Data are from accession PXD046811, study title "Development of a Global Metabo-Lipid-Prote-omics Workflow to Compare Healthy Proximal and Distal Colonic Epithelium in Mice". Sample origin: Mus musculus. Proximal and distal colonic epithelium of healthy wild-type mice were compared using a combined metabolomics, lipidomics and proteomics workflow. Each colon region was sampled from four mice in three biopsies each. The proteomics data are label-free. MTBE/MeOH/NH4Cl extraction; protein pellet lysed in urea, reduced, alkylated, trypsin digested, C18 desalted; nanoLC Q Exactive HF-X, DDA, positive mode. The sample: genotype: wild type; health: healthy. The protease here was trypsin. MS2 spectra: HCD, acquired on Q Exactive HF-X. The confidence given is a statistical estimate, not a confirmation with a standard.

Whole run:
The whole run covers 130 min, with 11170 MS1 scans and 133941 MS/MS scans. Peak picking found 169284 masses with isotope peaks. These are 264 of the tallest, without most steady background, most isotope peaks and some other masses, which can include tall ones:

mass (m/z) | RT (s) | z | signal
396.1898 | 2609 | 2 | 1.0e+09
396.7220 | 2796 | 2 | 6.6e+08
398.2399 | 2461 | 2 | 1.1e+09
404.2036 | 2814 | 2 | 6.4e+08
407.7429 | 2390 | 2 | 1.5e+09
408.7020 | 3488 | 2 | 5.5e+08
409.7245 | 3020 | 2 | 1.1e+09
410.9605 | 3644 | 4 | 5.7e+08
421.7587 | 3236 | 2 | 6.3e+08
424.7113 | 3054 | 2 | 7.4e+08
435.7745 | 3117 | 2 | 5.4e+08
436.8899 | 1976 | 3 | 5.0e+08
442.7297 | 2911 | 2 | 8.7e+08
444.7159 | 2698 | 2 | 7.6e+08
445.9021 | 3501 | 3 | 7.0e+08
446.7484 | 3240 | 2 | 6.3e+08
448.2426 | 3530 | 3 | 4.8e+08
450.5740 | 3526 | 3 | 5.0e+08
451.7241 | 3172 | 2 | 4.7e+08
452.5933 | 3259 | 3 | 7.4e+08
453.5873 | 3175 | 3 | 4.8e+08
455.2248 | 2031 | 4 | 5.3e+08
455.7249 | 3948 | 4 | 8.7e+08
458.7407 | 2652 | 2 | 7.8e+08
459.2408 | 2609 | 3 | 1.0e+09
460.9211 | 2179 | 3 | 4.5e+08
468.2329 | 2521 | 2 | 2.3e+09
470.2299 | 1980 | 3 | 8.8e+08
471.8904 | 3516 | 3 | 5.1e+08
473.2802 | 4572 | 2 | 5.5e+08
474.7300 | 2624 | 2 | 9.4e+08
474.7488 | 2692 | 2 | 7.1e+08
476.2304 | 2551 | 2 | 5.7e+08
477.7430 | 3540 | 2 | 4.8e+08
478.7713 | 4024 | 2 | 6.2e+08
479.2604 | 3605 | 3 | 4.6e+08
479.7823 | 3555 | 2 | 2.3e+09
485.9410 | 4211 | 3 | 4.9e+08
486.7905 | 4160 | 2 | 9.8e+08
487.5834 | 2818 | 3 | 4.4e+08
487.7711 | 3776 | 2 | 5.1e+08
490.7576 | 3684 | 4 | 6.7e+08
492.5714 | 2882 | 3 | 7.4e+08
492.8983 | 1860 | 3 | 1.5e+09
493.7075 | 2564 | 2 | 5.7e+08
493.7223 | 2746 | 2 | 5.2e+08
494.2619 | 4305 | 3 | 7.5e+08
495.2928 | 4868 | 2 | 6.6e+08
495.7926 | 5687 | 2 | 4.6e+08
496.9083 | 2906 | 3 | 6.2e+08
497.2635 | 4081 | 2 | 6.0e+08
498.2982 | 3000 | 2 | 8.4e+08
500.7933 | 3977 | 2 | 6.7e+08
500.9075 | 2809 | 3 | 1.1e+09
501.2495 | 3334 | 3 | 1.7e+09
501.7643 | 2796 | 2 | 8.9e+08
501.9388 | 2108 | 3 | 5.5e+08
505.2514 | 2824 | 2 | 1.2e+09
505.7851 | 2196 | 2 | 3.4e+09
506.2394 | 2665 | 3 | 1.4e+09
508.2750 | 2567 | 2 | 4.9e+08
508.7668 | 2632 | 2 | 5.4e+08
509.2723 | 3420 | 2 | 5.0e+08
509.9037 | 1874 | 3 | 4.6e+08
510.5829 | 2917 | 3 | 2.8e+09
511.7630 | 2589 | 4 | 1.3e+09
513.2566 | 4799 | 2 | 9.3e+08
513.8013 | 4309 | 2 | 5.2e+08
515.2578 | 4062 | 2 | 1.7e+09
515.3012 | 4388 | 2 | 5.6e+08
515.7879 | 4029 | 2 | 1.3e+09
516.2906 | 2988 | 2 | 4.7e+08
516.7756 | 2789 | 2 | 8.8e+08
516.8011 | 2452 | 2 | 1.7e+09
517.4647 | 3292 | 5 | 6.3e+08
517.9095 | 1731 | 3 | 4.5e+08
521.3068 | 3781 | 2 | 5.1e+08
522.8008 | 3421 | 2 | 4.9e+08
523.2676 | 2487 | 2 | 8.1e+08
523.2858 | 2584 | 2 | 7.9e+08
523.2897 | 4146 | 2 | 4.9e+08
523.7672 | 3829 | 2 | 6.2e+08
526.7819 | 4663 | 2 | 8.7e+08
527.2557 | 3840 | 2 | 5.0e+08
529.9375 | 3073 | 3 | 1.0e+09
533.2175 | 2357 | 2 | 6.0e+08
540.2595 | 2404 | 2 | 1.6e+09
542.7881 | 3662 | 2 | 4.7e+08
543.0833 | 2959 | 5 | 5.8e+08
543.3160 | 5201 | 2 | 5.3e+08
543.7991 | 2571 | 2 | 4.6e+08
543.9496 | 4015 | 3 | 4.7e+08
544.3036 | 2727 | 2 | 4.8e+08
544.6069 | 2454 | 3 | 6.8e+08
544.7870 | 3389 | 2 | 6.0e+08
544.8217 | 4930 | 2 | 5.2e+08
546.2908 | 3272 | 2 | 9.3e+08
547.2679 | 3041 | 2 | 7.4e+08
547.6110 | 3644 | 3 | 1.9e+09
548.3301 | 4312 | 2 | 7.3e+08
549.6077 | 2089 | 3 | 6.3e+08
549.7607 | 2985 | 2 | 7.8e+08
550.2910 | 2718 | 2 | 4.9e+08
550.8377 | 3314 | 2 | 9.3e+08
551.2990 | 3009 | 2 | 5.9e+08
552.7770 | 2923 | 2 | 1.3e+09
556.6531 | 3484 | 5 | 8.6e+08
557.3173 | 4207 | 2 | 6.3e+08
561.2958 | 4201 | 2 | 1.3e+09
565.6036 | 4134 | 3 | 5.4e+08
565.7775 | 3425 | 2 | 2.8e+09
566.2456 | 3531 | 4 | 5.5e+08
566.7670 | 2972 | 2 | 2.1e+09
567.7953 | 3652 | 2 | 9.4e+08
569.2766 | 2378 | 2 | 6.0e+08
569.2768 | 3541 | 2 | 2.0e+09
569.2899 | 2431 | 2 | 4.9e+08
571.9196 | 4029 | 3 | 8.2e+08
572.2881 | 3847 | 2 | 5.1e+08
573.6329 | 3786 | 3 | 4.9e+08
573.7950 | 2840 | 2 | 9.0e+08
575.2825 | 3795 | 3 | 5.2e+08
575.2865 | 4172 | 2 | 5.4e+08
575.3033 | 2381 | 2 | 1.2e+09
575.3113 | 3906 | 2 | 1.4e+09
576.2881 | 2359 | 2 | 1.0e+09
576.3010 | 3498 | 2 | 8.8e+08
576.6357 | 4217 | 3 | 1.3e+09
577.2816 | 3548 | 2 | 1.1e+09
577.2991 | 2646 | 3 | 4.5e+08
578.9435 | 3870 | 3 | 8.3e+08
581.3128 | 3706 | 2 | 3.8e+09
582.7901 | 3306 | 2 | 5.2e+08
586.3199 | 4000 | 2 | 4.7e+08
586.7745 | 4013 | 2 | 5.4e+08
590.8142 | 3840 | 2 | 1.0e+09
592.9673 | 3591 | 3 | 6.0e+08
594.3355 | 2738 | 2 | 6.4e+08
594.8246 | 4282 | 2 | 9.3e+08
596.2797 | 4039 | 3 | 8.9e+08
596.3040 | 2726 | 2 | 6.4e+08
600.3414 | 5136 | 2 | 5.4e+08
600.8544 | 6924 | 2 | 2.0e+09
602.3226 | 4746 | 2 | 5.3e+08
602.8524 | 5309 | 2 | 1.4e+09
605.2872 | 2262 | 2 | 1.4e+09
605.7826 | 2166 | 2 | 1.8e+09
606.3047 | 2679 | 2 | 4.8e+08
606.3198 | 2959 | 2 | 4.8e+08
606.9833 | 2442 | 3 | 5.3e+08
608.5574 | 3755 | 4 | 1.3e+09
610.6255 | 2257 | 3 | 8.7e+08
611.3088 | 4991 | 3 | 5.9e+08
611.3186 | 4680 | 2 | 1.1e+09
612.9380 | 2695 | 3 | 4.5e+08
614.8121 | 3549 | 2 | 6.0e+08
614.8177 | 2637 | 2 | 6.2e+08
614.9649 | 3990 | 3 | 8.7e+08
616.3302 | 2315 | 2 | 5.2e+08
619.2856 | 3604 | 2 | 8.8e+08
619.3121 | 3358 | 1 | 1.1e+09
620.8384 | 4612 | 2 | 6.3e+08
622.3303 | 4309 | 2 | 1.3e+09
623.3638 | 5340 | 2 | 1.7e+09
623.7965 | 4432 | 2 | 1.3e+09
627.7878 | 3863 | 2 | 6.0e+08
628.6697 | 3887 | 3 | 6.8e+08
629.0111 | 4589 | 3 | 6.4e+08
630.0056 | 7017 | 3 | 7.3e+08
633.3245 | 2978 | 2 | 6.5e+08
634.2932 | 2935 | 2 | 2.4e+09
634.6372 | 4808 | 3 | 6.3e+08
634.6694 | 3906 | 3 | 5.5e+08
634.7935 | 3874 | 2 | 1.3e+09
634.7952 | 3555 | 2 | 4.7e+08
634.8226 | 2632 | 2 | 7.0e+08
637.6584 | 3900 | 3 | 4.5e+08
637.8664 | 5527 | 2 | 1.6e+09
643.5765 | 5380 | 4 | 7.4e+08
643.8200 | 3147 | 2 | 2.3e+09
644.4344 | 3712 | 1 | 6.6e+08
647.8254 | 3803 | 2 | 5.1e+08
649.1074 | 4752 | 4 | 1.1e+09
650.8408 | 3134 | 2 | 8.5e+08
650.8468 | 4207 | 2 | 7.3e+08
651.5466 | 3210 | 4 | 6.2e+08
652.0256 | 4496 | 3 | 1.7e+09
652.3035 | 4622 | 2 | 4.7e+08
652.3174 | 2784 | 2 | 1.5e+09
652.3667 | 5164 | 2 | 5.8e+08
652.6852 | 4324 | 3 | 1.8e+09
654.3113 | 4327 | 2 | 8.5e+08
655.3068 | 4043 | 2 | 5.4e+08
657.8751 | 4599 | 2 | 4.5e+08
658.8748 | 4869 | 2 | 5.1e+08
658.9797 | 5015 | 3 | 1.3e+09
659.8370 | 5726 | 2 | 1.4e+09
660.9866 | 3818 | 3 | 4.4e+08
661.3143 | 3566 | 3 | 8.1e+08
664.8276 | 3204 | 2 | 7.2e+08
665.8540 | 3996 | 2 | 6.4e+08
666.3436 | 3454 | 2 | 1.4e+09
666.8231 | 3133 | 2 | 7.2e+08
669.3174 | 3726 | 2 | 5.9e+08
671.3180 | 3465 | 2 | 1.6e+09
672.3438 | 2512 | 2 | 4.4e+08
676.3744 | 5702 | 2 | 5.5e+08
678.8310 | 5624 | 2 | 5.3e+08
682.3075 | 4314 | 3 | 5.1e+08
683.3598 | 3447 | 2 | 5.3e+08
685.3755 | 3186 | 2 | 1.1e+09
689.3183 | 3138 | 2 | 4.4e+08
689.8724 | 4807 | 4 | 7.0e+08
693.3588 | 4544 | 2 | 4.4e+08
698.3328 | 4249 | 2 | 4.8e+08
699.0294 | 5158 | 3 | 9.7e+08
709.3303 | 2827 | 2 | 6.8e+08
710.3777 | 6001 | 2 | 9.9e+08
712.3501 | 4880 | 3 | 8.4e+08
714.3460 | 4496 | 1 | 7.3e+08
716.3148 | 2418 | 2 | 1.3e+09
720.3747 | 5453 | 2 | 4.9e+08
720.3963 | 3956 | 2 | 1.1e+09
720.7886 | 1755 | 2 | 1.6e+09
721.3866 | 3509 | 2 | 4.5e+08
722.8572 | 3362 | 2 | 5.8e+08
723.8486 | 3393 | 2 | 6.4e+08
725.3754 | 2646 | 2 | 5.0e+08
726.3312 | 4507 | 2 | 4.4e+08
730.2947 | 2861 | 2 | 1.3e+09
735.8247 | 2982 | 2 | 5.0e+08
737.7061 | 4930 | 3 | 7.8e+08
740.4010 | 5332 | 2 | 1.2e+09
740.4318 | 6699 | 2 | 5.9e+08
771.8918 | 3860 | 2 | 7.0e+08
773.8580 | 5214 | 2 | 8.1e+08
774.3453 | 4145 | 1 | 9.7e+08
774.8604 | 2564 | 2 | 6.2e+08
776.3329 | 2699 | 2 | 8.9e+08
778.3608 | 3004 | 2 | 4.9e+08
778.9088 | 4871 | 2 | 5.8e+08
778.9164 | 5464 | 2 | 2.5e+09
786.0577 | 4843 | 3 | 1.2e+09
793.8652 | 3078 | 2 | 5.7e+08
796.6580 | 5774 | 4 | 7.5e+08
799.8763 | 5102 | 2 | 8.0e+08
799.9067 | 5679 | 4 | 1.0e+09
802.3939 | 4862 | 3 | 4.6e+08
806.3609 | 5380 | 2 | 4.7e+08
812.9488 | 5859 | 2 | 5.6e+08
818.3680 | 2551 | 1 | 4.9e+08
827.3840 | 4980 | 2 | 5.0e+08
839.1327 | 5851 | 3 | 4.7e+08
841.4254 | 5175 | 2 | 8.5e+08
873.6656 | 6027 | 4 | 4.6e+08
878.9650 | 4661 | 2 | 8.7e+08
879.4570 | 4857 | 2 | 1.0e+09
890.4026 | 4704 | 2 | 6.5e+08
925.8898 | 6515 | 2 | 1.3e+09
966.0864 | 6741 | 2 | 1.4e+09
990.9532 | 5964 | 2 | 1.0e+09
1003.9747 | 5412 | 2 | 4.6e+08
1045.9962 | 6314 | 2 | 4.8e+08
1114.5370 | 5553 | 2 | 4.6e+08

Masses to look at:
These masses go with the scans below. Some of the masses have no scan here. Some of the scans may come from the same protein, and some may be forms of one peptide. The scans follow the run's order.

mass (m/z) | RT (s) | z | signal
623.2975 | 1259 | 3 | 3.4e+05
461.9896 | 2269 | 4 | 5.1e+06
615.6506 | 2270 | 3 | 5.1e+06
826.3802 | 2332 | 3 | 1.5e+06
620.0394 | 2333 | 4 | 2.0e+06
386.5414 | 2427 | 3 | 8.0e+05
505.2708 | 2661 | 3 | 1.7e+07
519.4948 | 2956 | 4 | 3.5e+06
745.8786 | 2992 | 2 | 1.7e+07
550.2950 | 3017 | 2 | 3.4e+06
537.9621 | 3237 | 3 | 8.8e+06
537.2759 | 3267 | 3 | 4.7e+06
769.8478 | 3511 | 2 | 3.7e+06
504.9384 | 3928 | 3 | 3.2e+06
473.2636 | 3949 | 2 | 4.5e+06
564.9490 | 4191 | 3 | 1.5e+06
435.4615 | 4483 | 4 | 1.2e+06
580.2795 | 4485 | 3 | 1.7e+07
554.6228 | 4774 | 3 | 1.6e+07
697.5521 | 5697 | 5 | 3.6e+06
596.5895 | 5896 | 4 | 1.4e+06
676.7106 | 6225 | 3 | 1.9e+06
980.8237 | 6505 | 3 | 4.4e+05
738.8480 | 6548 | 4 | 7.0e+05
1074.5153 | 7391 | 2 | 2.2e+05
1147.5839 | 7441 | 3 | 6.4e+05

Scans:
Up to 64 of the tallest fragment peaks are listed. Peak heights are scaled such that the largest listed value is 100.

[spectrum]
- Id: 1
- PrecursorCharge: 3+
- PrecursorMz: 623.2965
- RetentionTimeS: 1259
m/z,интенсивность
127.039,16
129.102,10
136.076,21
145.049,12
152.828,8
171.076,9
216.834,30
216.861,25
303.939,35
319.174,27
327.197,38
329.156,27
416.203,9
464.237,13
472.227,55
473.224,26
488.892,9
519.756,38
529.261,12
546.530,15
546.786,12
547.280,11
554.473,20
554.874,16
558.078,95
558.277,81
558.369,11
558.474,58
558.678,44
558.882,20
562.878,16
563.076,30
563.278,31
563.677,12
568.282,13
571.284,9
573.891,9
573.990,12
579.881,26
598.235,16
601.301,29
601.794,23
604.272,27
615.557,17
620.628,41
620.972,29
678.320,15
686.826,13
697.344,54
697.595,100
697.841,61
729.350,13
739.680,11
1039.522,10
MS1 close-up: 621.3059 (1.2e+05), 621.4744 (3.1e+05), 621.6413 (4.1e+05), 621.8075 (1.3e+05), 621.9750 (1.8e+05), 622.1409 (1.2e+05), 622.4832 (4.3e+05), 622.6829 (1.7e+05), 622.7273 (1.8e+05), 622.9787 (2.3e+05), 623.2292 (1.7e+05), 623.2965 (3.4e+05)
Proposed peptides: no reliable match

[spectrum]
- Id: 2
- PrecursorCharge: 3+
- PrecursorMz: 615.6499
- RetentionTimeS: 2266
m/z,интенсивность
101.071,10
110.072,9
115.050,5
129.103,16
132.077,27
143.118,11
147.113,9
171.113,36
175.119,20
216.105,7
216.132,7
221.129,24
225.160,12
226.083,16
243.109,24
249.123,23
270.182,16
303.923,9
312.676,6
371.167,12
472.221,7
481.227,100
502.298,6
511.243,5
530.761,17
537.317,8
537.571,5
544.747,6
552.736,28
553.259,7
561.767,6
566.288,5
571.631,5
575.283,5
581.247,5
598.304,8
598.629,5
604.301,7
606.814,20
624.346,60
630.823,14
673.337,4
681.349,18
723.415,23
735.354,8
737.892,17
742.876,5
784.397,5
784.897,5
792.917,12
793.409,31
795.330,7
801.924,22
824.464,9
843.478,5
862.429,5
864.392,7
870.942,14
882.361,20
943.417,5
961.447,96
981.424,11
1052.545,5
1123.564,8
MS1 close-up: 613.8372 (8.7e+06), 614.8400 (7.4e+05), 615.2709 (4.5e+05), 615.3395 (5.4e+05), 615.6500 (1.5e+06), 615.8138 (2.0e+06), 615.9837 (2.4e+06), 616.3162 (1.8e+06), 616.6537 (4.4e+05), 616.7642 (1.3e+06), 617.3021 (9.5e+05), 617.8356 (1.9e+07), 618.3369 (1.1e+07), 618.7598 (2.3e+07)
Proposed peptides:
1. NQQITHANNTVSSFKR (confidence 99%)
Source protein: Heat shock protein 105 kDa (Hsph1, Q61699)
Annotation: y5 at 624.346, b2 at 243.109, y6 at 723.415, y14++ at 801.924, y1 at 175.119, y12++ at 681.349, y13++ at 737.892, b2-NH3 at 226.083, y11++ at 630.823, y14-H2O++ at 792.917, b3 at 371.167, imm(Q) at 101.071, imm(H) at 110.072, y7 at 824.464, y4 at 537.317, b10-NH3++ at 553.259, b10++ at 561.767, y5++ at 312.676, b9++ at 511.243, y9 at 1052.545

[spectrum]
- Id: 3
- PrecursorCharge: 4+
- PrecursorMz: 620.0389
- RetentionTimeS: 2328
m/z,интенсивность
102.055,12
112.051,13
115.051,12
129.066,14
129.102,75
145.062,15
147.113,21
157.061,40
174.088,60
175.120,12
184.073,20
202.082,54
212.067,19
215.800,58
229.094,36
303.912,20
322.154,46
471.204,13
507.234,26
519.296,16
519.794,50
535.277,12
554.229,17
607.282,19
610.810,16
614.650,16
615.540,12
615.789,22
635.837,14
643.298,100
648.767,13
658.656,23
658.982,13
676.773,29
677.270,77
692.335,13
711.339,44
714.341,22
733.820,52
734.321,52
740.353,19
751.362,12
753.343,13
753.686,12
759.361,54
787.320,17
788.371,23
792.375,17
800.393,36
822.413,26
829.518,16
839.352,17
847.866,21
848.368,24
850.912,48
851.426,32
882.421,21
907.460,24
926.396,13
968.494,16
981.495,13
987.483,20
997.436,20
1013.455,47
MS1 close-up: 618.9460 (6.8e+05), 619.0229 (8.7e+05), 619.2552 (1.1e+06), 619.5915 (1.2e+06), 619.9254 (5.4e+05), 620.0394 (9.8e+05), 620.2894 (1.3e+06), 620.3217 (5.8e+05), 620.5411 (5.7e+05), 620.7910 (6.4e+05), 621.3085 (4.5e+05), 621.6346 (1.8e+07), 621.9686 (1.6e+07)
Proposed peptides:
1. NSGSGTC(+57.02)LTSQDKKPAMAPC(+57.02)NPR (confidence 99%)
Source protein: Polypeptide N-acetylgalactosaminyltransferase 6 (Galnt6, Q8C7U7)
Annotation: y5 at 643.298, a2 at 174.088, y21+++ at 759.361, b2 at 202.082, y15++ at 850.912, y9 at 1013.455, y5++ at 322.154, y19+++ at 711.339, y14++ at 800.393, y9++ at 507.234, y16++ at 907.460, y17+++ at 658.656, y22+++ at 788.371, precursor-NH3++++ at 615.789, y6 at 714.341, b17++ at 882.421, b2-H2O at 184.073, y17++ at 987.483, y20+++ at 740.353, internal SG at 145.062, y18+++ at 692.335, y1 at 175.120, precursor-H2O++++ at 615.540

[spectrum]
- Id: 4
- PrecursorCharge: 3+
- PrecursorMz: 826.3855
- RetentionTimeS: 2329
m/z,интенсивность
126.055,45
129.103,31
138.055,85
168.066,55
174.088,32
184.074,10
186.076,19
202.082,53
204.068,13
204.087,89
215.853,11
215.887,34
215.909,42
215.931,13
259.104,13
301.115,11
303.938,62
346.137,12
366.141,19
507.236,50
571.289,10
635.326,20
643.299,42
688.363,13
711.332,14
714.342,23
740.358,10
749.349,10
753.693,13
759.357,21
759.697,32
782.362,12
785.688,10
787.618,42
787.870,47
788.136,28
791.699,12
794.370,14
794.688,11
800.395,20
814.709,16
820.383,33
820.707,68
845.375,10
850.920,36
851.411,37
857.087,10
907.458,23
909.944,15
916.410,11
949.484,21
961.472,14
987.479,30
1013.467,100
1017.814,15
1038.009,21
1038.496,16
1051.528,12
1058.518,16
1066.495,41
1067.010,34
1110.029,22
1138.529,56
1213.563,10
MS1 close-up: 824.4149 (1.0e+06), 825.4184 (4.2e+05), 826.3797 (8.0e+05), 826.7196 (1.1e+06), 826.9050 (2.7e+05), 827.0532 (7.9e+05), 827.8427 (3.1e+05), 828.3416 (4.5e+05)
The same neutral mass as scan 3, at another charge and at about the same time. The peaks in common include scan 3's y6, y9, y9++, y14++, y15++, y16++, y17++ and y21+++.
Proposed peptides:
1. NSGSGTC(+57.02)LTSQDKKPAMAPC(+57.02)NPR (confidence 99%)
Source protein: Polypeptide N-acetylgalactosaminyltransferase 6 (Galnt6, Q8C7U7)
Annotation: y9 at 1013.467, precursor-NH3+++ at 820.707, y21++ at 1138.529, b2 at 202.082, y9++ at 507.236, y5 at 643.299, y19++ at 1066.495, y15++ at 850.920, precursor-H2O+++ at 820.383, y21+++ 13C at 759.697, a2 at 174.088, y17++ at 987.479, y6 at 714.342, y16++ at 907.458, y20++ at 1110.029, y18++ at 1038.009, y21+++ at 759.357, y11++ at 635.326, y14++ at 800.395, b3 at 259.104, b4 at 346.137, y8 at 916.410, y10++ at 571.289, b2-H2O at 184.074, y7 at 845.375

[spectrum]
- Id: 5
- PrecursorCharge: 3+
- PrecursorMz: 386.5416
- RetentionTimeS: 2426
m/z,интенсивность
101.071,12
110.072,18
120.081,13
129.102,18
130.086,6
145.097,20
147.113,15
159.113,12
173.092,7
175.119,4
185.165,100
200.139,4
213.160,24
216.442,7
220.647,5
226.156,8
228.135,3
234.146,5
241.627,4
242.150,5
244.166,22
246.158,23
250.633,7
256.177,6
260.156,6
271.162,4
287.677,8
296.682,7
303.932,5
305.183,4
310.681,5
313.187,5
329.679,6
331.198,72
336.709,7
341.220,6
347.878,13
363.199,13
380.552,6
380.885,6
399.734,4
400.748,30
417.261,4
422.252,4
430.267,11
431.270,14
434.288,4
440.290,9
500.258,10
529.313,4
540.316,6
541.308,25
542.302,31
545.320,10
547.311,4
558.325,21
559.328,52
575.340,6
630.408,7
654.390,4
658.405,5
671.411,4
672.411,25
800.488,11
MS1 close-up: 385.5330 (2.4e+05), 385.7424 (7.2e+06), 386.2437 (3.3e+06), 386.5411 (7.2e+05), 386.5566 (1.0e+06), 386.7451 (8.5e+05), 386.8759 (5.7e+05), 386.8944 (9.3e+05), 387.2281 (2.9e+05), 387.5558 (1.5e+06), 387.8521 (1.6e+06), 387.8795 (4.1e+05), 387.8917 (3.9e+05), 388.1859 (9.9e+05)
Proposed peptides:
1. QLVEADANGLK (confidence 70%)
2. other (confidence 30%)
Source protein: Keratin, type I cytoskeletal 39 (Krt39, Q6IFX4) (or a close relative), a common contaminant, if the peptide is right
Annotation: b5 at 541.308, y1-H2O at 129.102, y1 at 147.113, y4 at 431.270, a1 at 101.071, y3++ at 159.113, b3 at 341.220, y1-NH3 at 130.086, b2 at 242.150
Likely interfering peptide: VIQVPSK/2 at m/z 385.74, with b2 at 213.160, y2 at 234.146, y3 at 331.198, y4 at 430.267, b4 at 440.290, y5 at 558.325, y6 at 671.411

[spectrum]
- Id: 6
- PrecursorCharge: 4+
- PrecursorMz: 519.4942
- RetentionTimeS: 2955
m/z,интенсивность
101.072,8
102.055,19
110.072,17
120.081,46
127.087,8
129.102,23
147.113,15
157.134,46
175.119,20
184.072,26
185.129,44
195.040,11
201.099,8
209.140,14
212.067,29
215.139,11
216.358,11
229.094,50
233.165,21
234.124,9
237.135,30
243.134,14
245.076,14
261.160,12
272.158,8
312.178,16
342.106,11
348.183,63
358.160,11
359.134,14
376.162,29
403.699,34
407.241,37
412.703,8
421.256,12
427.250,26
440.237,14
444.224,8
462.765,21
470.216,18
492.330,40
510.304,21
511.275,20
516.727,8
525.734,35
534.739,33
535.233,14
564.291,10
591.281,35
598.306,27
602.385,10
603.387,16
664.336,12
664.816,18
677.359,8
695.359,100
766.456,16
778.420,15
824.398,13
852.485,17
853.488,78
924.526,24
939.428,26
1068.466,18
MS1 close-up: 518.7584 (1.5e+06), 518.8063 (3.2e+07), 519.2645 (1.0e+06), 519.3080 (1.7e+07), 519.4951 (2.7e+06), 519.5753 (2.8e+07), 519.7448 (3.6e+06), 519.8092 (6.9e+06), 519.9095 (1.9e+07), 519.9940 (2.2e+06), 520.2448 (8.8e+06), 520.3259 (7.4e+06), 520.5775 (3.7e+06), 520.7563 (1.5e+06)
Proposed peptides:
1. WLGKNNFFEDEPSAQHR (confidence 90%)
Source protein: Kallikrein 1-related peptidase b5 (Klk1b5, P15945)
Annotation: y6 at 695.359, y6++ at 348.183, imm(F) at 120.081, y9-H2O++ at 525.734, y7-H2O++ at 403.699, y9++ at 534.739, internal NNF at 376.162, y5 at 598.306, y8 at 939.428, y1 at 175.119, y4 at 511.275, imm(E) at 102.055, y9 at 1068.466, y8++ at 470.216, imm(H) at 110.072, y2 at 312.178, y3 at 440.237, y7 at 824.398, y7++ at 412.703, imm(Q) at 101.072

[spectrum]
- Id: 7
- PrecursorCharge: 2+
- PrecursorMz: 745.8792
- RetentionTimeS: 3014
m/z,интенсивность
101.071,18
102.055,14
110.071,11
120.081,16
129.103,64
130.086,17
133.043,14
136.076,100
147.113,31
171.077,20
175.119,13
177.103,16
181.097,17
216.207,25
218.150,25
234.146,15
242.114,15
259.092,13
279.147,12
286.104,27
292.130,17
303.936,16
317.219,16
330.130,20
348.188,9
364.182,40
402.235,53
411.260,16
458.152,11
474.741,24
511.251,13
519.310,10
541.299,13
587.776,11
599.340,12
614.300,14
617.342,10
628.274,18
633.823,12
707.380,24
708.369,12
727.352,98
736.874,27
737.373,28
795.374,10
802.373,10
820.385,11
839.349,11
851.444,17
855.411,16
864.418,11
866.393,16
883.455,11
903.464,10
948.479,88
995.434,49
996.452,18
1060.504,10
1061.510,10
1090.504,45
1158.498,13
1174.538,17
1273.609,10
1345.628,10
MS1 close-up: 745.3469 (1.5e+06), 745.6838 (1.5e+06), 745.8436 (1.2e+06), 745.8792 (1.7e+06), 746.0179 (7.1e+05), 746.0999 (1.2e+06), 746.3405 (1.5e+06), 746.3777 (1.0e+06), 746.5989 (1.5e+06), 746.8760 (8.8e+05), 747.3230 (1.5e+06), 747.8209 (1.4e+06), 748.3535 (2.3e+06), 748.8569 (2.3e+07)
Proposed peptides:
1. EEYERLPQEVAK (confidence 90%)
Source protein: Deoxynucleoside triphosphate triphosphohydrolase SAMHD1 (Samhd1, Q60710)
Annotation: imm(Y) at 136.076, y1-H2O at 129.103, y1 at 147.113, precursor-NH3++ at 737.373, precursor-H2O++ at 736.874, y2 at 218.150, imm(Q) at 101.071, y1-NH3 at 130.086, b9 at 1174.538, y3 at 317.219, a1 at 102.055, b2 at 259.092, b9++ at 587.776, b6 at 820.385, b10 at 1273.609, b6-H2O at 802.373
Likely interfering peptide: GVC(+57.02)VHQNAEYQPGSPVYSNK/3 at m/z 745.35, with y3 at 348.188, y4 at 511.251, b8 at 866.393, y9 at 948.479, b9 at 995.434, b10 at 1158.498

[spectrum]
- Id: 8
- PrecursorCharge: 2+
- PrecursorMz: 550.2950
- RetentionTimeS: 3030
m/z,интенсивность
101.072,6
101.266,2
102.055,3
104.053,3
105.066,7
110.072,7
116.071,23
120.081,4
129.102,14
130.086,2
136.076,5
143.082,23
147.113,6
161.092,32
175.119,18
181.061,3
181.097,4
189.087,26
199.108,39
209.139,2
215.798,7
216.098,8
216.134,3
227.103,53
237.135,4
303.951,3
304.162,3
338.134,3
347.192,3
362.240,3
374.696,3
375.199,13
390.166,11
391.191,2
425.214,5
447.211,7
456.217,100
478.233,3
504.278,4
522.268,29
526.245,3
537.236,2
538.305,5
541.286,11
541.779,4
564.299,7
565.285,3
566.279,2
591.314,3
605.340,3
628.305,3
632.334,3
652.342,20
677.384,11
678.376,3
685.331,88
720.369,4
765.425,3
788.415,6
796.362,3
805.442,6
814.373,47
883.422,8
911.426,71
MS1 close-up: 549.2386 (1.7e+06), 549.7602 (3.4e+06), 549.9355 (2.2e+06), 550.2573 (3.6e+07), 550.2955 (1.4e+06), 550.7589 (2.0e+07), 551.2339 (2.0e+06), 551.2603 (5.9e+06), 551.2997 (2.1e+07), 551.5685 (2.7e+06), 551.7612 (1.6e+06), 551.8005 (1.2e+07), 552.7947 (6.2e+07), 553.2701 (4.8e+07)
Proposed peptides:
1. QPELQISER (confidence 90%)
Source protein: Deoxynucleoside triphosphate triphosphohydrolase SAMHD1 (Samhd1, Q60710)
Annotation: y1 at 175.119, precursor-H2O++ at 541.286, a1 at 101.072, precursor-NH3++ at 541.779, y4 at 504.278, b3-NH3 at 338.134, y2 at 304.162, imm(E) at 102.055, y5 at 632.334, y3 at 391.191
Likely interfering peptide: SQYEIMAEK/2 at m/z 549.76, with y1 at 147.113, b2 at 216.098, y3 at 347.192, y4 at 478.233, y5 at 591.314, y7 at 883.422

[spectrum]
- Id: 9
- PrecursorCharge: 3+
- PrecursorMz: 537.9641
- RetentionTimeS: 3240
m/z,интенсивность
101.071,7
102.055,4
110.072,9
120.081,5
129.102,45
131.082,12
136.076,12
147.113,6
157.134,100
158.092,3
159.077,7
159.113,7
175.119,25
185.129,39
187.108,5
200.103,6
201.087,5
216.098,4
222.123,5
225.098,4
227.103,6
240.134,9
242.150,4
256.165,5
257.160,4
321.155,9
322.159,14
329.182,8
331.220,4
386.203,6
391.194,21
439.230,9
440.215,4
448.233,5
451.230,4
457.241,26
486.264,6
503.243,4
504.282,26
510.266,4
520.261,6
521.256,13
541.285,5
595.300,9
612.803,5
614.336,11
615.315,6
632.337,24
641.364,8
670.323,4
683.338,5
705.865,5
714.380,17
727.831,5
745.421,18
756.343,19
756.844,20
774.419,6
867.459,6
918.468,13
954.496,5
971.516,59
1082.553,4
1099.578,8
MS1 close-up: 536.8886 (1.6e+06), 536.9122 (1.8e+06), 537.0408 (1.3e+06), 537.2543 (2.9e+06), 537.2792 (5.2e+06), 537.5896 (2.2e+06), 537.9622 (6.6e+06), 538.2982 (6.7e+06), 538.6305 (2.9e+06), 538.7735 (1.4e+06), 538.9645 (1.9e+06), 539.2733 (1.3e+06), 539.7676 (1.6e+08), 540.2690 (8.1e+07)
Relative to scan 8, the neutral mass is about 512.30 Da heavier. Shared peaks include that scan's y1, y3, y4 and y5.
Proposed peptides:
1. ALAEKQPELQISER (confidence 99%)
Source protein: Deoxynucleoside triphosphate triphosphohydrolase SAMHD1 (Samhd1, Q60710)
Annotation: a2 at 157.134, y8 at 971.516, b2 at 185.129, y4 at 504.282, internal AEKQ at 457.241, y1 at 175.119, y5 at 632.337, y3 at 391.194, y6 at 745.421, y12++ at 714.380, y10++ at 614.336, y9 at 1099.578, b6 at 641.364, internal AEK at 329.182, imm(Q) at 101.071, y5-NH3 at 615.315, b8 at 867.459, y8++ at 486.264, internal EKQ at 386.203, internal PE at 227.103, y12-NH3++ at 705.865, y9-H2O++ at 541.285, internal AE at 201.087, b3 at 256.165, y8-NH3 at 954.496, internal LQ at 242.150, imm(E) at 102.055, y9-NH3 at 1082.553, internal KQ at 257.160, y1-NH3 at 158.092

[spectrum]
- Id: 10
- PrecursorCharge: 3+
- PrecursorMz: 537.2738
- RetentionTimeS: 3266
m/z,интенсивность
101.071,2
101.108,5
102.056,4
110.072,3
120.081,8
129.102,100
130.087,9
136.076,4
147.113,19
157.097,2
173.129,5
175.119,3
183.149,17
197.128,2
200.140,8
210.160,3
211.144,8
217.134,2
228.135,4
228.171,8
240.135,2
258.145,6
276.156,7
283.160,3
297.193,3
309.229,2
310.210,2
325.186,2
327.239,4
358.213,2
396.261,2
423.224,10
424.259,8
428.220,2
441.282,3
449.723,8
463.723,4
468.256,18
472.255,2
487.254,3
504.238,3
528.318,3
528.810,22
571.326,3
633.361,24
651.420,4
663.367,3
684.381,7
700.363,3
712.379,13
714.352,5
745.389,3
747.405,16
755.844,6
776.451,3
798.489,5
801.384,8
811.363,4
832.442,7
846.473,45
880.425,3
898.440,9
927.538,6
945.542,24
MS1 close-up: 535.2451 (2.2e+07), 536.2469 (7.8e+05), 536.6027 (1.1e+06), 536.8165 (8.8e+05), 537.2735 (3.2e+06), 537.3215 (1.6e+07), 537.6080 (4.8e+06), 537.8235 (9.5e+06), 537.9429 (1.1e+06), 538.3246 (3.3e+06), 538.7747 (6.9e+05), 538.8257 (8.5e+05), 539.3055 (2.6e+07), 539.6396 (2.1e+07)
Proposed peptides:
1. RDPVPFPSGSSGPGPR (confidence 90%)
Source protein: Methyl-CpG-binding domain protein 2 (Mbd2, Q9Z2E1)
Annotation: b4 at 468.256, b6 at 712.379, y10 at 898.440, y10++ at 449.723, y9 at 801.384, imm(F) at 120.081, a6 at 684.381, y8 at 714.352, y1 at 175.119, b5++ at 283.160, y10-H2O at 880.425
Likely interfering peptide: KVVNPLFEK/2 at m/z 537.32, with y1 at 147.113, b2 at 228.171, y2 at 276.156, b3 at 327.239, y3 at 423.224, b4 at 441.282, y5 at 633.361, b6 at 651.420, y6 at 747.405, b7 at 798.489, y7 at 846.473, y8 at 945.542

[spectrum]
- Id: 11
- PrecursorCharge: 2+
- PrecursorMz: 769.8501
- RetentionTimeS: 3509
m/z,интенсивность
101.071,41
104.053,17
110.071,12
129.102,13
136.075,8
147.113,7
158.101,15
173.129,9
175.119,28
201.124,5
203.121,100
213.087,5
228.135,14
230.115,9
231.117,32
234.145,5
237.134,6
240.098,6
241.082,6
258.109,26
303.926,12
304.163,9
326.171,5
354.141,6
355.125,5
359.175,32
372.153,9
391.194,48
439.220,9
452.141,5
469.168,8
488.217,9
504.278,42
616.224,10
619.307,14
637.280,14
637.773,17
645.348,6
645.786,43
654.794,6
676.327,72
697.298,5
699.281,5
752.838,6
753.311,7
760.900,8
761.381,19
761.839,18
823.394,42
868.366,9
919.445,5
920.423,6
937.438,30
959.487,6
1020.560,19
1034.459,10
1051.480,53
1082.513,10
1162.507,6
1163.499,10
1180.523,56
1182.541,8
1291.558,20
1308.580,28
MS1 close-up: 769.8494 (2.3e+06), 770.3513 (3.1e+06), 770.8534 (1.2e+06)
Proposed peptides:
1. MVQENNFGDISER (confidence 99%)
Source protein: Polypeptide N-acetylgalactosaminyltransferase 6 (Galnt6, Q8C7U7)
Annotation: a2 at 203.121, y6 at 676.327, y10 at 1180.523, y9 at 1051.480, y3 at 391.194, y11-H2O++ at 645.786, y7 at 823.394, y4 at 504.278, imm(Q) at 101.071, b2 at 231.117, b3 at 359.175, y8 at 937.438, y1 at 175.119, y11 at 1308.580, internal QE at 258.109, y11-NH3 at 1291.558, imm(M) at 104.053, y5 at 619.307, internal VQ at 228.135, y10-NH3 at 1163.499, y9-NH3 at 1034.459, internal QEN at 372.153, internal IS-CO at 173.129, internal QE-CO at 230.115, y2 at 304.163, b4 at 488.217, y10-H2O at 1162.507, internal QEN-H2O at 354.141, y11++ at 654.794, internal QE-H2O at 240.098, b6-NH3 at 699.281, internal IS at 201.124

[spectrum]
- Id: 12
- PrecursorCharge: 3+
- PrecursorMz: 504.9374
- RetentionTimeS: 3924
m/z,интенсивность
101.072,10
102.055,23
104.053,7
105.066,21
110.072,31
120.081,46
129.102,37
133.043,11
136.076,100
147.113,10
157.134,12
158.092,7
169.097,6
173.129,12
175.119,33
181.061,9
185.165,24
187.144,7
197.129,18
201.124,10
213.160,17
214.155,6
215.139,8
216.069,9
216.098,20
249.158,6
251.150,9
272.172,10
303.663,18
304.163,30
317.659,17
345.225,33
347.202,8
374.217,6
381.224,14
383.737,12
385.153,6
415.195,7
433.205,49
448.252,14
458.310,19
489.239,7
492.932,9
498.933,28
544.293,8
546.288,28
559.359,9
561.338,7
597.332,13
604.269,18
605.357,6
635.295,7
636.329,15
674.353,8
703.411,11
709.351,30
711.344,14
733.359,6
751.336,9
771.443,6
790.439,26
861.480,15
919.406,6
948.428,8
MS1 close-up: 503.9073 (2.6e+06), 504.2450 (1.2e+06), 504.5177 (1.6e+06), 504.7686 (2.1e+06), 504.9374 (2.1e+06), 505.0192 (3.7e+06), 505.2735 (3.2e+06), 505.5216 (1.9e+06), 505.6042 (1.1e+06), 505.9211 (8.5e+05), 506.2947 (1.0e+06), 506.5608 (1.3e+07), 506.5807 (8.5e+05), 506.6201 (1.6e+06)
Proposed peptides:
1. QLC(+57.02)LHASGSTLGLR (confidence 99%)
Source protein: Polypeptide N-acetylgalactosaminyltransferase 6 (Galnt6, Q8C7U7)
Annotation: y3 at 345.225, y1 at 175.119, imm(H) at 110.072, precursor-H2O+++ at 498.933, y8 at 790.439, internal ASG at 216.098, y4 at 458.310, b5-H2O++ at 317.659, y9 at 861.480, y12++ at 636.329, y7 at 703.411, imm(C(cam)) at 133.043, a1 at 101.072, y5 at 559.359, y1-NH3 at 158.092, b5-NH3 at 635.295, b3-NH3 at 385.153, a2 at 214.155

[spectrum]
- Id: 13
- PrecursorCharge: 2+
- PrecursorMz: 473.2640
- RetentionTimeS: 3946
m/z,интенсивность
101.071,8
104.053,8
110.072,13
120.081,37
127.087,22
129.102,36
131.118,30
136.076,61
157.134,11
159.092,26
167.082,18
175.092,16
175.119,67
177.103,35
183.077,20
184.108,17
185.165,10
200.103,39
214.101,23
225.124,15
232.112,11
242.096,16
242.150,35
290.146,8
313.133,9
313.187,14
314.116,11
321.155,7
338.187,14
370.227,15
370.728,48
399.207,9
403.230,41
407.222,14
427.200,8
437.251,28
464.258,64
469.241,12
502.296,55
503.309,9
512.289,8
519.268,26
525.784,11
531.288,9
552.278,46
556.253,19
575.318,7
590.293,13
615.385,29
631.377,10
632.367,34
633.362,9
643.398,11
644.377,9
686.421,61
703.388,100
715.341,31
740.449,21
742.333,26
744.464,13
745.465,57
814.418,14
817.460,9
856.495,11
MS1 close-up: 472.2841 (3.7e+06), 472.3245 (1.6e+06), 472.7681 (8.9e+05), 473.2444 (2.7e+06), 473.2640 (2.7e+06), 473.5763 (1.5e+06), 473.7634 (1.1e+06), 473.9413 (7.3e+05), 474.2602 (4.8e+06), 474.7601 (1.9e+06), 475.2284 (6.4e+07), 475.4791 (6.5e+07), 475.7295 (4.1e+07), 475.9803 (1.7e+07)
Proposed peptides:
1. QMALVLDR (confidence 99%)
Source protein: Triokinase/FMN cyclase (Tkfc, Q8VC30)
Annotation: y1 at 175.119, precursor-H2O++ at 464.258, y6 at 686.421, y4 at 502.296, y3 at 403.230, y5 at 615.385, b2-H2O at 242.096, b3-NH3 at 314.116, a2 at 232.112, y7 at 817.460, b3-H2O at 313.133, y2 at 290.146, a1 at 101.071, imm(M) at 104.053, b4-NH3 at 427.200

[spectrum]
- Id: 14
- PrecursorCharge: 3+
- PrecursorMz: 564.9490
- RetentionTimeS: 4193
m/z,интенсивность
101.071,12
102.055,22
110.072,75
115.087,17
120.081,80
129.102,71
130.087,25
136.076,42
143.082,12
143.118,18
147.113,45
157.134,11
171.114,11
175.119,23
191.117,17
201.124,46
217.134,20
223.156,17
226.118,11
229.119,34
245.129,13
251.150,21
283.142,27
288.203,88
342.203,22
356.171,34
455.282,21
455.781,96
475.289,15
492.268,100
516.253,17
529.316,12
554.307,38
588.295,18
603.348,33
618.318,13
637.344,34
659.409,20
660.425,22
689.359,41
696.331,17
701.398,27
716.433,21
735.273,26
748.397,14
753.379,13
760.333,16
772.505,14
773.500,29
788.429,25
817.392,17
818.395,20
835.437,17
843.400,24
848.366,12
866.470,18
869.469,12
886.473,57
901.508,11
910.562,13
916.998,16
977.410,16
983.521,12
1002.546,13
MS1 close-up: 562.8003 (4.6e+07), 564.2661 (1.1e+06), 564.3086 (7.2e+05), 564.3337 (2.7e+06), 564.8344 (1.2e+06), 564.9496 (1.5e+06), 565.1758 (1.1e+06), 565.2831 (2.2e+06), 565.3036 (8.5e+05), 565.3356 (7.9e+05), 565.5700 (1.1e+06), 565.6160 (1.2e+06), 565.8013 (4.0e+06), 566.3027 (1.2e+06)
Proposed peptides:
1. KC(+57.02)EAMDLEISQLQK (confidence 90%)
Source protein: Guanylate-binding protein 7 (Gbp7, Q91Z40)
Annotation: y1-H2O at 129.102, y1 at 147.113, y5 at 603.348, y1-NH3 at 130.087, imm(E) at 102.055, y6 at 716.433, b8 at 977.410, b7 at 848.366, imm(Q) at 101.071

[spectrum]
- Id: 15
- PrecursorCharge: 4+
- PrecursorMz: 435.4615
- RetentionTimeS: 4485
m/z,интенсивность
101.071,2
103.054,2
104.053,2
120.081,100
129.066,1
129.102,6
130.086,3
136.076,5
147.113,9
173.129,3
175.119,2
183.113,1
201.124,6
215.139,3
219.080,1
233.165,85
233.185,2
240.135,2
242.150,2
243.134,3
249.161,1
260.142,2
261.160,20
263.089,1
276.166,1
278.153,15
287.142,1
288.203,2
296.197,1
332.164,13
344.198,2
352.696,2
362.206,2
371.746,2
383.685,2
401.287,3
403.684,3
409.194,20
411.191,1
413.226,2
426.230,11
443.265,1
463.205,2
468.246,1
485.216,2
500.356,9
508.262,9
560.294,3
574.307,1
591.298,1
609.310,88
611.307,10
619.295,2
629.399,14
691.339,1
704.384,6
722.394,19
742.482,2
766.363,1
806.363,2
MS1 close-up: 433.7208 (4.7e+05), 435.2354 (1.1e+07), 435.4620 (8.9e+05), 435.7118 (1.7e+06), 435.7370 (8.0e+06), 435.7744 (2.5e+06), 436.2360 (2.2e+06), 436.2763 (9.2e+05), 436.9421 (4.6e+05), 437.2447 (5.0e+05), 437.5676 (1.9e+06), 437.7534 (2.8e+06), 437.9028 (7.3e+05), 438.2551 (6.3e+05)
Proposed peptides:
1. EKEVGNLYDMFHTR (confidence 99%)
Source protein: Deoxynucleoside triphosphate triphosphohydrolase SAMHD1 (Samhd1, Q60710)
Annotation: imm(F) at 120.081, imm(Y) at 136.076, y6++ at 403.684, y4 at 560.294, y1 at 175.119, imm(M) at 104.053, y7++ at 485.216, y3 at 413.226, b2-H2O at 240.135, y6 at 806.363, y5 at 691.339, b4-H2O at 468.246, y2 at 276.166
Likely interfering peptide: GAIEVLIR/2 at m/z 435.77, with b2 at 129.066, b3 at 242.150, y2 at 288.203, y3 at 401.287, y4 at 500.356, y5 at 629.399, y6 at 742.482

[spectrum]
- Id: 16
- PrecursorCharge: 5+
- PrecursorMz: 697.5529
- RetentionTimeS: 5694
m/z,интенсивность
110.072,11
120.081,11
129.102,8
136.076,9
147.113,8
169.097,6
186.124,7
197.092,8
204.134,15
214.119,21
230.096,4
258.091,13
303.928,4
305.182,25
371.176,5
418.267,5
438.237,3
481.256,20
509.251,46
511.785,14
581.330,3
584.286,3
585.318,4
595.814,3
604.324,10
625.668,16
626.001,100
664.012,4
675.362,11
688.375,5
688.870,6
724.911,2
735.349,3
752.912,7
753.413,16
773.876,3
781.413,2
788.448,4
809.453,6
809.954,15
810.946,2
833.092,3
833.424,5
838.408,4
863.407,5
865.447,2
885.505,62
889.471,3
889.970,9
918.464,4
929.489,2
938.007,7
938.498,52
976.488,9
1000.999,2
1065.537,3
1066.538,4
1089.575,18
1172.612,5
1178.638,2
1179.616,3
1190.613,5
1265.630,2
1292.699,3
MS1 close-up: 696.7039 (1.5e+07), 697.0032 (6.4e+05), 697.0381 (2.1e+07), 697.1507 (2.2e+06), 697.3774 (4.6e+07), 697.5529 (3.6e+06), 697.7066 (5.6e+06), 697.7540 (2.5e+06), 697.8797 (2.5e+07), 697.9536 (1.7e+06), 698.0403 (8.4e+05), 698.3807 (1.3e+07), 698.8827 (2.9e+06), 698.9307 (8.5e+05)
Proposed peptides:
1. QLGGGYYVFPGASHNRFEHSLGVGYLAGC(+57.02)LVR at M+2 (confidence 55%)
2. other (confidence 45%)
Source protein: Deoxynucleoside triphosphate triphosphohydrolase SAMHD1 (Samhd1, Q60710), if the peptide is right
Annotation: imm(H) at 110.072, y6 at 675.362, imm(F) at 120.081, y5 at 604.324, y16++ 13C at 889.970, imm(Y) at 136.076, y23+++ 13C at 833.424, b8 at 838.408, y7 at 788.448, y23+++ at 833.092, y16++ at 889.471

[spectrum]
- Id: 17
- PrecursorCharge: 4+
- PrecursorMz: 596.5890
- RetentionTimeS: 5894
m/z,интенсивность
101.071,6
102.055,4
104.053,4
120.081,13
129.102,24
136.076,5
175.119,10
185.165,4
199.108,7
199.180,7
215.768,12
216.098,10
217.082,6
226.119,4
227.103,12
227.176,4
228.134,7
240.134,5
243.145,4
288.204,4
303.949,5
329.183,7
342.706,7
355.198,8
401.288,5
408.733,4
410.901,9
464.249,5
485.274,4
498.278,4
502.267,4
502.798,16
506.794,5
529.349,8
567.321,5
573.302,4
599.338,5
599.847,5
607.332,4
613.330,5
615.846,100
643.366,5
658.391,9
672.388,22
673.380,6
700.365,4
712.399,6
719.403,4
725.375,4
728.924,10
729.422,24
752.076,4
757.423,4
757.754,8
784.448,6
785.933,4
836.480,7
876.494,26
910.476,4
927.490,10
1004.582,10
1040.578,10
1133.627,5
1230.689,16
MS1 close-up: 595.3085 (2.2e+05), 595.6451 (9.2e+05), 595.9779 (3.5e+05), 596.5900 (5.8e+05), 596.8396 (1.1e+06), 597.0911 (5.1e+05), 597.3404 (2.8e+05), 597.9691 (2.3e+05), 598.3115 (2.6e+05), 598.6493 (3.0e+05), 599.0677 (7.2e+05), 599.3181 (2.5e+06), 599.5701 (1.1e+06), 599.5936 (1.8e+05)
Proposed peptides:
1. INKEQVSQLLPEKFAEQLIR (confidence 99%)
Source protein: Deoxynucleoside triphosphate triphosphohydrolase SAMHD1 (Samhd1, Q60710)
Annotation: y10++ at 615.846, y7 at 876.494, y6 at 729.422, y11++ at 672.388, y10 at 1230.689, y8++ at 502.798, imm(F) at 120.081, internal PE at 227.103, y12++ at 728.924, y8 at 1004.582, internal SQ at 216.098, b9 at 1040.578, b8 at 927.490, y1 at 175.119, y5 at 658.391, y10+++ at 410.901, internal PEK at 355.198, y19+++ 13C at 757.754, y4 at 529.349, internal LL-CO at 199.180, b2 at 228.134, internal PE-CO at 199.108, internal SQL at 329.183, y14++ at 836.480, b6 at 712.399, imm(Q) at 101.071, y13-NH3++ at 784.448, b8++ at 464.249, y9++ at 567.321, y3 at 401.288, b5 at 613.330, y9 at 1133.627, y18+++ at 719.403, imm(E) at 102.055, internal PEKF at 502.267, internal PEKFA at 573.302, b4 at 485.274, y19+++ at 757.423, b8-NH3 at 910.476, y10-NH3++ at 607.332, internal NK at 243.145, y2 at 288.204, internal LL at 227.176

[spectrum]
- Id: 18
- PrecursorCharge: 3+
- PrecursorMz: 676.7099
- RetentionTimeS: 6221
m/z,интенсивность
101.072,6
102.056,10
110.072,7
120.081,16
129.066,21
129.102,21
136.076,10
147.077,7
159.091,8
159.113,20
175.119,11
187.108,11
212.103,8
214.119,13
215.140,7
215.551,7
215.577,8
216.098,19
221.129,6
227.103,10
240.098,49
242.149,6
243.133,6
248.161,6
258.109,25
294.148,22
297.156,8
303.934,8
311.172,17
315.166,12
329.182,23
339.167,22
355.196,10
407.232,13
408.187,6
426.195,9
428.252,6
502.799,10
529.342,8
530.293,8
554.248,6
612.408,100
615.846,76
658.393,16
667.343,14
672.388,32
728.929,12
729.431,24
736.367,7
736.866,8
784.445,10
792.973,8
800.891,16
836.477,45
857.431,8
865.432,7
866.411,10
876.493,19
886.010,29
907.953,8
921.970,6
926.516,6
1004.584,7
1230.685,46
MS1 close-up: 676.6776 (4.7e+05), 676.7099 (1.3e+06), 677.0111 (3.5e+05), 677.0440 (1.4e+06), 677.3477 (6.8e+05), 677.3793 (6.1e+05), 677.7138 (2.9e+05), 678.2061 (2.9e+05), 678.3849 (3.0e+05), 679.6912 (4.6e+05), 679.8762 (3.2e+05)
Compared with scan 17, this peptide measures about 355.22 Da lighter. The peaks in common include that scan's y7, y8, y8++, y10, y10++, y11++, y12++ and y14++. Shifted by that mass: scan 17's b5 to 258.109 (b2 here).
Proposed peptides:
1. EQVSQLLPEKFAEQLIR (confidence 99%)
Source protein: Deoxynucleoside triphosphate triphosphohydrolase SAMHD1 (Samhd1, Q60710)
Annotation: y10++ at 615.846, b2-H2O at 240.098, y10 at 1230.685, y14++ at 836.477, y11++ at 672.388, y15++ at 886.010, b2 at 258.109, y6 at 729.431, a3 at 329.182, b3-H2O at 339.167, internal VS-CO at 159.113, y7 at 876.493, internal SQ at 216.098, y5 at 658.393, imm(F) at 120.081, b6-H2O at 667.343, y12++ at 728.929, internal QVS at 315.166, internal VS at 187.108, y1 at 175.119, internal PEK at 355.196, a1 at 102.056, y8++ at 502.799, y13-NH3++ at 784.445, internal PE at 227.103, b4-H2O at 426.195, y4 at 529.342, internal QVS-H2O at 297.156, y8 at 1004.584, internal VSQL at 428.252, imm(Q) at 101.072, internal QL at 242.149

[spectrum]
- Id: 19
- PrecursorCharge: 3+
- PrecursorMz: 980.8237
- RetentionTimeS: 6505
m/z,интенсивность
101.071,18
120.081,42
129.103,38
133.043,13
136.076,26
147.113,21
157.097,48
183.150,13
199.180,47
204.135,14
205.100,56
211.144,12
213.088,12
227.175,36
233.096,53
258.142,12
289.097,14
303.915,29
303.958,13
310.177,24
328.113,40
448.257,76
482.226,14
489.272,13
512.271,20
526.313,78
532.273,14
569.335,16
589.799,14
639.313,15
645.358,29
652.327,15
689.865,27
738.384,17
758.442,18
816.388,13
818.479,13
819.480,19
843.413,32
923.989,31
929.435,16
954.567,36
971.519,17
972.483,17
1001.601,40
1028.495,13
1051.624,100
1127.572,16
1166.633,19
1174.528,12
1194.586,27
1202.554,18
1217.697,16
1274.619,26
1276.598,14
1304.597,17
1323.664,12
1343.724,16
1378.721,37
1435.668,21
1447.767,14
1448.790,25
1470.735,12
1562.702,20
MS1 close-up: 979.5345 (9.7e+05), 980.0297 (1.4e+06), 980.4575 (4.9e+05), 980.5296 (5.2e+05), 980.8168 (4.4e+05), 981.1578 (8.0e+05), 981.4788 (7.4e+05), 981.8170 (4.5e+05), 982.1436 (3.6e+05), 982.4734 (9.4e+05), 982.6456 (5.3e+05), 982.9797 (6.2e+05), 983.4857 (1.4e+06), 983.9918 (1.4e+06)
Proposed peptides:
1. LLFDLVC(+57.02)HEFC(+57.02)QPDDPPVILQEQK (confidence 90%)
Source protein: Protein SAAL1 (Saal1, Q9D2C2)
Annotation: y9 at 1051.624, y9++ at 526.313, a2 at 199.180, imm(F) at 120.081, internal PDD at 328.113, y1-H2O at 129.103, y12 at 1378.721, b2 at 227.175, y8 at 954.567, y5 at 645.358, y12++ at 689.865, b10 at 1274.619, y1 at 147.113, b12 at 1562.702, y10 at 1166.633, y6 at 758.442, imm(Q) at 101.071, y4 at 532.273, b4 at 489.272, imm(C(cam)) at 133.043, y2-NH3 at 258.142

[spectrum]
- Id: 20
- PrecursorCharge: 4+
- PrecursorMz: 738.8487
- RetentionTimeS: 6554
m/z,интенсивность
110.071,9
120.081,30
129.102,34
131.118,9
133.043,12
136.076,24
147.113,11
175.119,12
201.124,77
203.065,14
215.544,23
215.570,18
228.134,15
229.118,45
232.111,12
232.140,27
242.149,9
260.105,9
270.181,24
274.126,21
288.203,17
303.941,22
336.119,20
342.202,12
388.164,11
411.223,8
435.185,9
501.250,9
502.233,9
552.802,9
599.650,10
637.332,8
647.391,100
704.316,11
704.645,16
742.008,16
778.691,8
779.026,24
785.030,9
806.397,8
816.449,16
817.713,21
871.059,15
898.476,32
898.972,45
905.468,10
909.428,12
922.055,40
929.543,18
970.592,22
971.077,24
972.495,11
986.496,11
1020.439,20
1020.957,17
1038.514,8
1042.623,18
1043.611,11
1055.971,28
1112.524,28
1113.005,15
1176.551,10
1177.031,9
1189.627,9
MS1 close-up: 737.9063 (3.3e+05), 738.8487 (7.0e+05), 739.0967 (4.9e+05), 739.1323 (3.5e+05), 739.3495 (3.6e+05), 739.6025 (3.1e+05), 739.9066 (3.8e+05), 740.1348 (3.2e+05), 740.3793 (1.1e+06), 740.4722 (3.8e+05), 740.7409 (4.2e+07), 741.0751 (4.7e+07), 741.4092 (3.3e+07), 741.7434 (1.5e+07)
Proposed peptides:
1. DILC(+57.02)VQIAGLC(+57.02)HDLGHGPFSHMFDGR (confidence 90%)
Source protein: Deoxynucleoside triphosphate triphosphohydrolase SAMHD1 (Samhd1, Q60710)
Annotation: a2 at 201.124, b2 at 229.118, imm(F) at 120.081, y19++ at 1055.971, y2 at 232.140, y22+++ at 817.713, y19+++ 13C at 704.645, y20+++ at 742.008, y23+++ at 871.059, b3 at 342.202, y1 at 175.119, imm(C(cam)) at 133.043, y19+++ at 704.316, internal C(+57.02)VQ at 388.164, y21++ at 1176.551, internal IAG at 242.149, b4 at 502.233, imm(H) at 110.071, internal LC(+57.02)VQ at 501.250

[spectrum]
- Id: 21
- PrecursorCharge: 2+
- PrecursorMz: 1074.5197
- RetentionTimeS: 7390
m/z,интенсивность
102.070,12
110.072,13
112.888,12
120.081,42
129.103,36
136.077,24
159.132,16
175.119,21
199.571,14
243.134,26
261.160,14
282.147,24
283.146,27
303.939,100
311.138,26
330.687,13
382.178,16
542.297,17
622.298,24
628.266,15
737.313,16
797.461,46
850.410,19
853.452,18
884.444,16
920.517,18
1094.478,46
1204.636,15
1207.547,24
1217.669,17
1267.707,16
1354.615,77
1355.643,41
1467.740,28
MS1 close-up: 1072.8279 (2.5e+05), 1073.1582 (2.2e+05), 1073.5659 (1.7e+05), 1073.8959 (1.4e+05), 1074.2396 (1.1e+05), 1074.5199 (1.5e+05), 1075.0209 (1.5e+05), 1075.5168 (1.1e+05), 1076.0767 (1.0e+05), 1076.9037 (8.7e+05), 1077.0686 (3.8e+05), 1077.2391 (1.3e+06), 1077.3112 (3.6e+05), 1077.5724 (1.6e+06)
Proposed peptides:
1. FYAPTTIFIDEIDSIC(+57.02)SR (confidence 99%)
Source protein: Katanin p60 ATPase-containing subunit A-like 1 (Katnal1, Q8K0T4)
Annotation: y11 at 1354.615, y9 at 1094.478, imm(F) at 120.081, y12 at 1467.740, a2 at 283.146, b2 at 311.138, internal EI at 243.134, imm(Y) at 136.077, y10 at 1207.547, y5 at 622.298, y1 at 175.119, y7 at 850.410, y6 at 737.313, b3 at 382.178, internal IF at 261.160

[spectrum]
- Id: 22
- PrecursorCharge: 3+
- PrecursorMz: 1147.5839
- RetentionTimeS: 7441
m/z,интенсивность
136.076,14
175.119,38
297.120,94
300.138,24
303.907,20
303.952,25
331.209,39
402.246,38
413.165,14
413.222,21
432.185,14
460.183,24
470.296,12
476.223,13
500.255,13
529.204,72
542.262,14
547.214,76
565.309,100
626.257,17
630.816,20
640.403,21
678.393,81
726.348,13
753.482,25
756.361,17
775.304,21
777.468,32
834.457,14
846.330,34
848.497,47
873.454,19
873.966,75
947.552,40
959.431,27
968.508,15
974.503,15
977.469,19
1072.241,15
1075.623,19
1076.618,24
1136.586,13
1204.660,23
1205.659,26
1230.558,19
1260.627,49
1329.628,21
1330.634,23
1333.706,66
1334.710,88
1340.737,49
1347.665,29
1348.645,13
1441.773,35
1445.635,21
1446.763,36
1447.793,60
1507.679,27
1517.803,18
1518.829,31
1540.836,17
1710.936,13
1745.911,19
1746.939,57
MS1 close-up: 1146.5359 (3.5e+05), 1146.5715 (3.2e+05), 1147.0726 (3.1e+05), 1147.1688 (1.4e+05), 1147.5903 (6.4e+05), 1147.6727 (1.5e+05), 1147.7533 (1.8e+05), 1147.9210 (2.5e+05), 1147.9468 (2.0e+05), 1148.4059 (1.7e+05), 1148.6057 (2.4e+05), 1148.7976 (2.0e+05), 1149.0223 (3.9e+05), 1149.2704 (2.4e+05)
Proposed peptides:
1. LKGQMIYLPEADSILFLC(+57.02)SPSVMNLDDLTR at M+1 (confidence 60%)
2. other (confidence 40%)
Source protein: Guanylate cyclase soluble subunit beta-1 (Gucy1b1, O54865), if the peptide is right
Annotation: y11 at 1260.627, b8 at 947.552, y1 at 175.119, y12 at 1347.665, y13 at 1507.679, y12-NH3 at 1330.634, y12-H2O at 1329.628, y11++ at 630.816, y8 at 977.469, b7 at 834.457, imm(Y) at 136.076

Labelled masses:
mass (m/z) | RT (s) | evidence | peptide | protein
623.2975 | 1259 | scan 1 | no label | -
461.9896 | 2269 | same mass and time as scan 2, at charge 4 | NQQITHANNTVSSFKR | Hsph1
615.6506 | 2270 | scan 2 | NQQITHANNTVSSFKR | Hsph1
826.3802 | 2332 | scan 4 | NSGSGTC(+57.02)LTSQDKKPAMAPC(+57.02)NPR | Galnt6
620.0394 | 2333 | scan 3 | NSGSGTC(+57.02)LTSQDKKPAMAPC(+57.02)NPR | Galnt6
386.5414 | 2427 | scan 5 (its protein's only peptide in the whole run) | QLVEADANGLK (uncertain) | Krt39 (or a close relative), a contaminant, if the peptide is right (rests on one peptide)
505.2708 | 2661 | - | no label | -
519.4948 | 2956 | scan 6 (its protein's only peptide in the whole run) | WLGKNNFFEDEPSAQHR | Klk1b5 (rests on one peptide)
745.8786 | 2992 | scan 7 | EEYERLPQEVAK | Samhd1
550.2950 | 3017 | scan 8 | QPELQISER | Samhd1
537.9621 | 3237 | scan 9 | ALAEKQPELQISER | Samhd1
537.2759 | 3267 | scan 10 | RDPVPFPSGSSGPGPR | Mbd2
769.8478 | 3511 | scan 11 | MVQENNFGDISER | Galnt6
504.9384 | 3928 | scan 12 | QLC(+57.02)LHASGSTLGLR | Galnt6
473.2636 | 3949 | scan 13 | QMALVLDR | Tkfc
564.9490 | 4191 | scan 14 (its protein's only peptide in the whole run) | KC(+57.02)EAMDLEISQLQK | Gbp7 (rests on one peptide)
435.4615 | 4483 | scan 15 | EKEVGNLYDMFHTR | Samhd1
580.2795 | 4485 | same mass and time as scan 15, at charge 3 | EKEVGNLYDMFHTR | Samhd1
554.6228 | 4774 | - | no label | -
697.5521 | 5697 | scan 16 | QLGGGYYVFPGASHNRFEHSLGVGYLAGC(+57.02)LVR at M+2 (uncertain) | Samhd1, if the peptide is right
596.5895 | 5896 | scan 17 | INKEQVSQLLPEKFAEQLIR | Samhd1
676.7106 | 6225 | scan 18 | EQVSQLLPEKFAEQLIR | Samhd1
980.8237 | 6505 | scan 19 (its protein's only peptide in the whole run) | LLFDLVC(+57.02)HEFC(+57.02)QPDDPPVILQEQK | Saal1 (rests on one peptide)
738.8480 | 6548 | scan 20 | DILC(+57.02)VQIAGLC(+57.02)HDLGHGPFSHMFDGR | Samhd1
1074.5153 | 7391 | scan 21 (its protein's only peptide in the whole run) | FYAPTTIFIDEIDSIC(+57.02)SR | Katnal1 (rests on one peptide)
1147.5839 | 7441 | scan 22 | LKGQMIYLPEADSILFLC(+57.02)SPSVMNLDDLTR at M+1 (uncertain) | Gucy1b1, if the peptide is right

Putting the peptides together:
- Scans 3, 4, 11 and 12: 3 peptides of Polypeptide N-acetylgalactosaminyltransferase 6 (Galnt6, Q8C7U7). These scans cover residues 453-465, 551-564 and 591-613 of its 622 residues.
- Scans 7, 8, 9, 15, 17, 18 and 20: 7 peptides of Deoxynucleoside triphosphate triphosphohydrolase SAMHD1 (Samhd1, Q60710). These scans cover residues 213-252, 396-409, 513-524 and 574-593 of its 658 residues. Scan 16 may belong here too.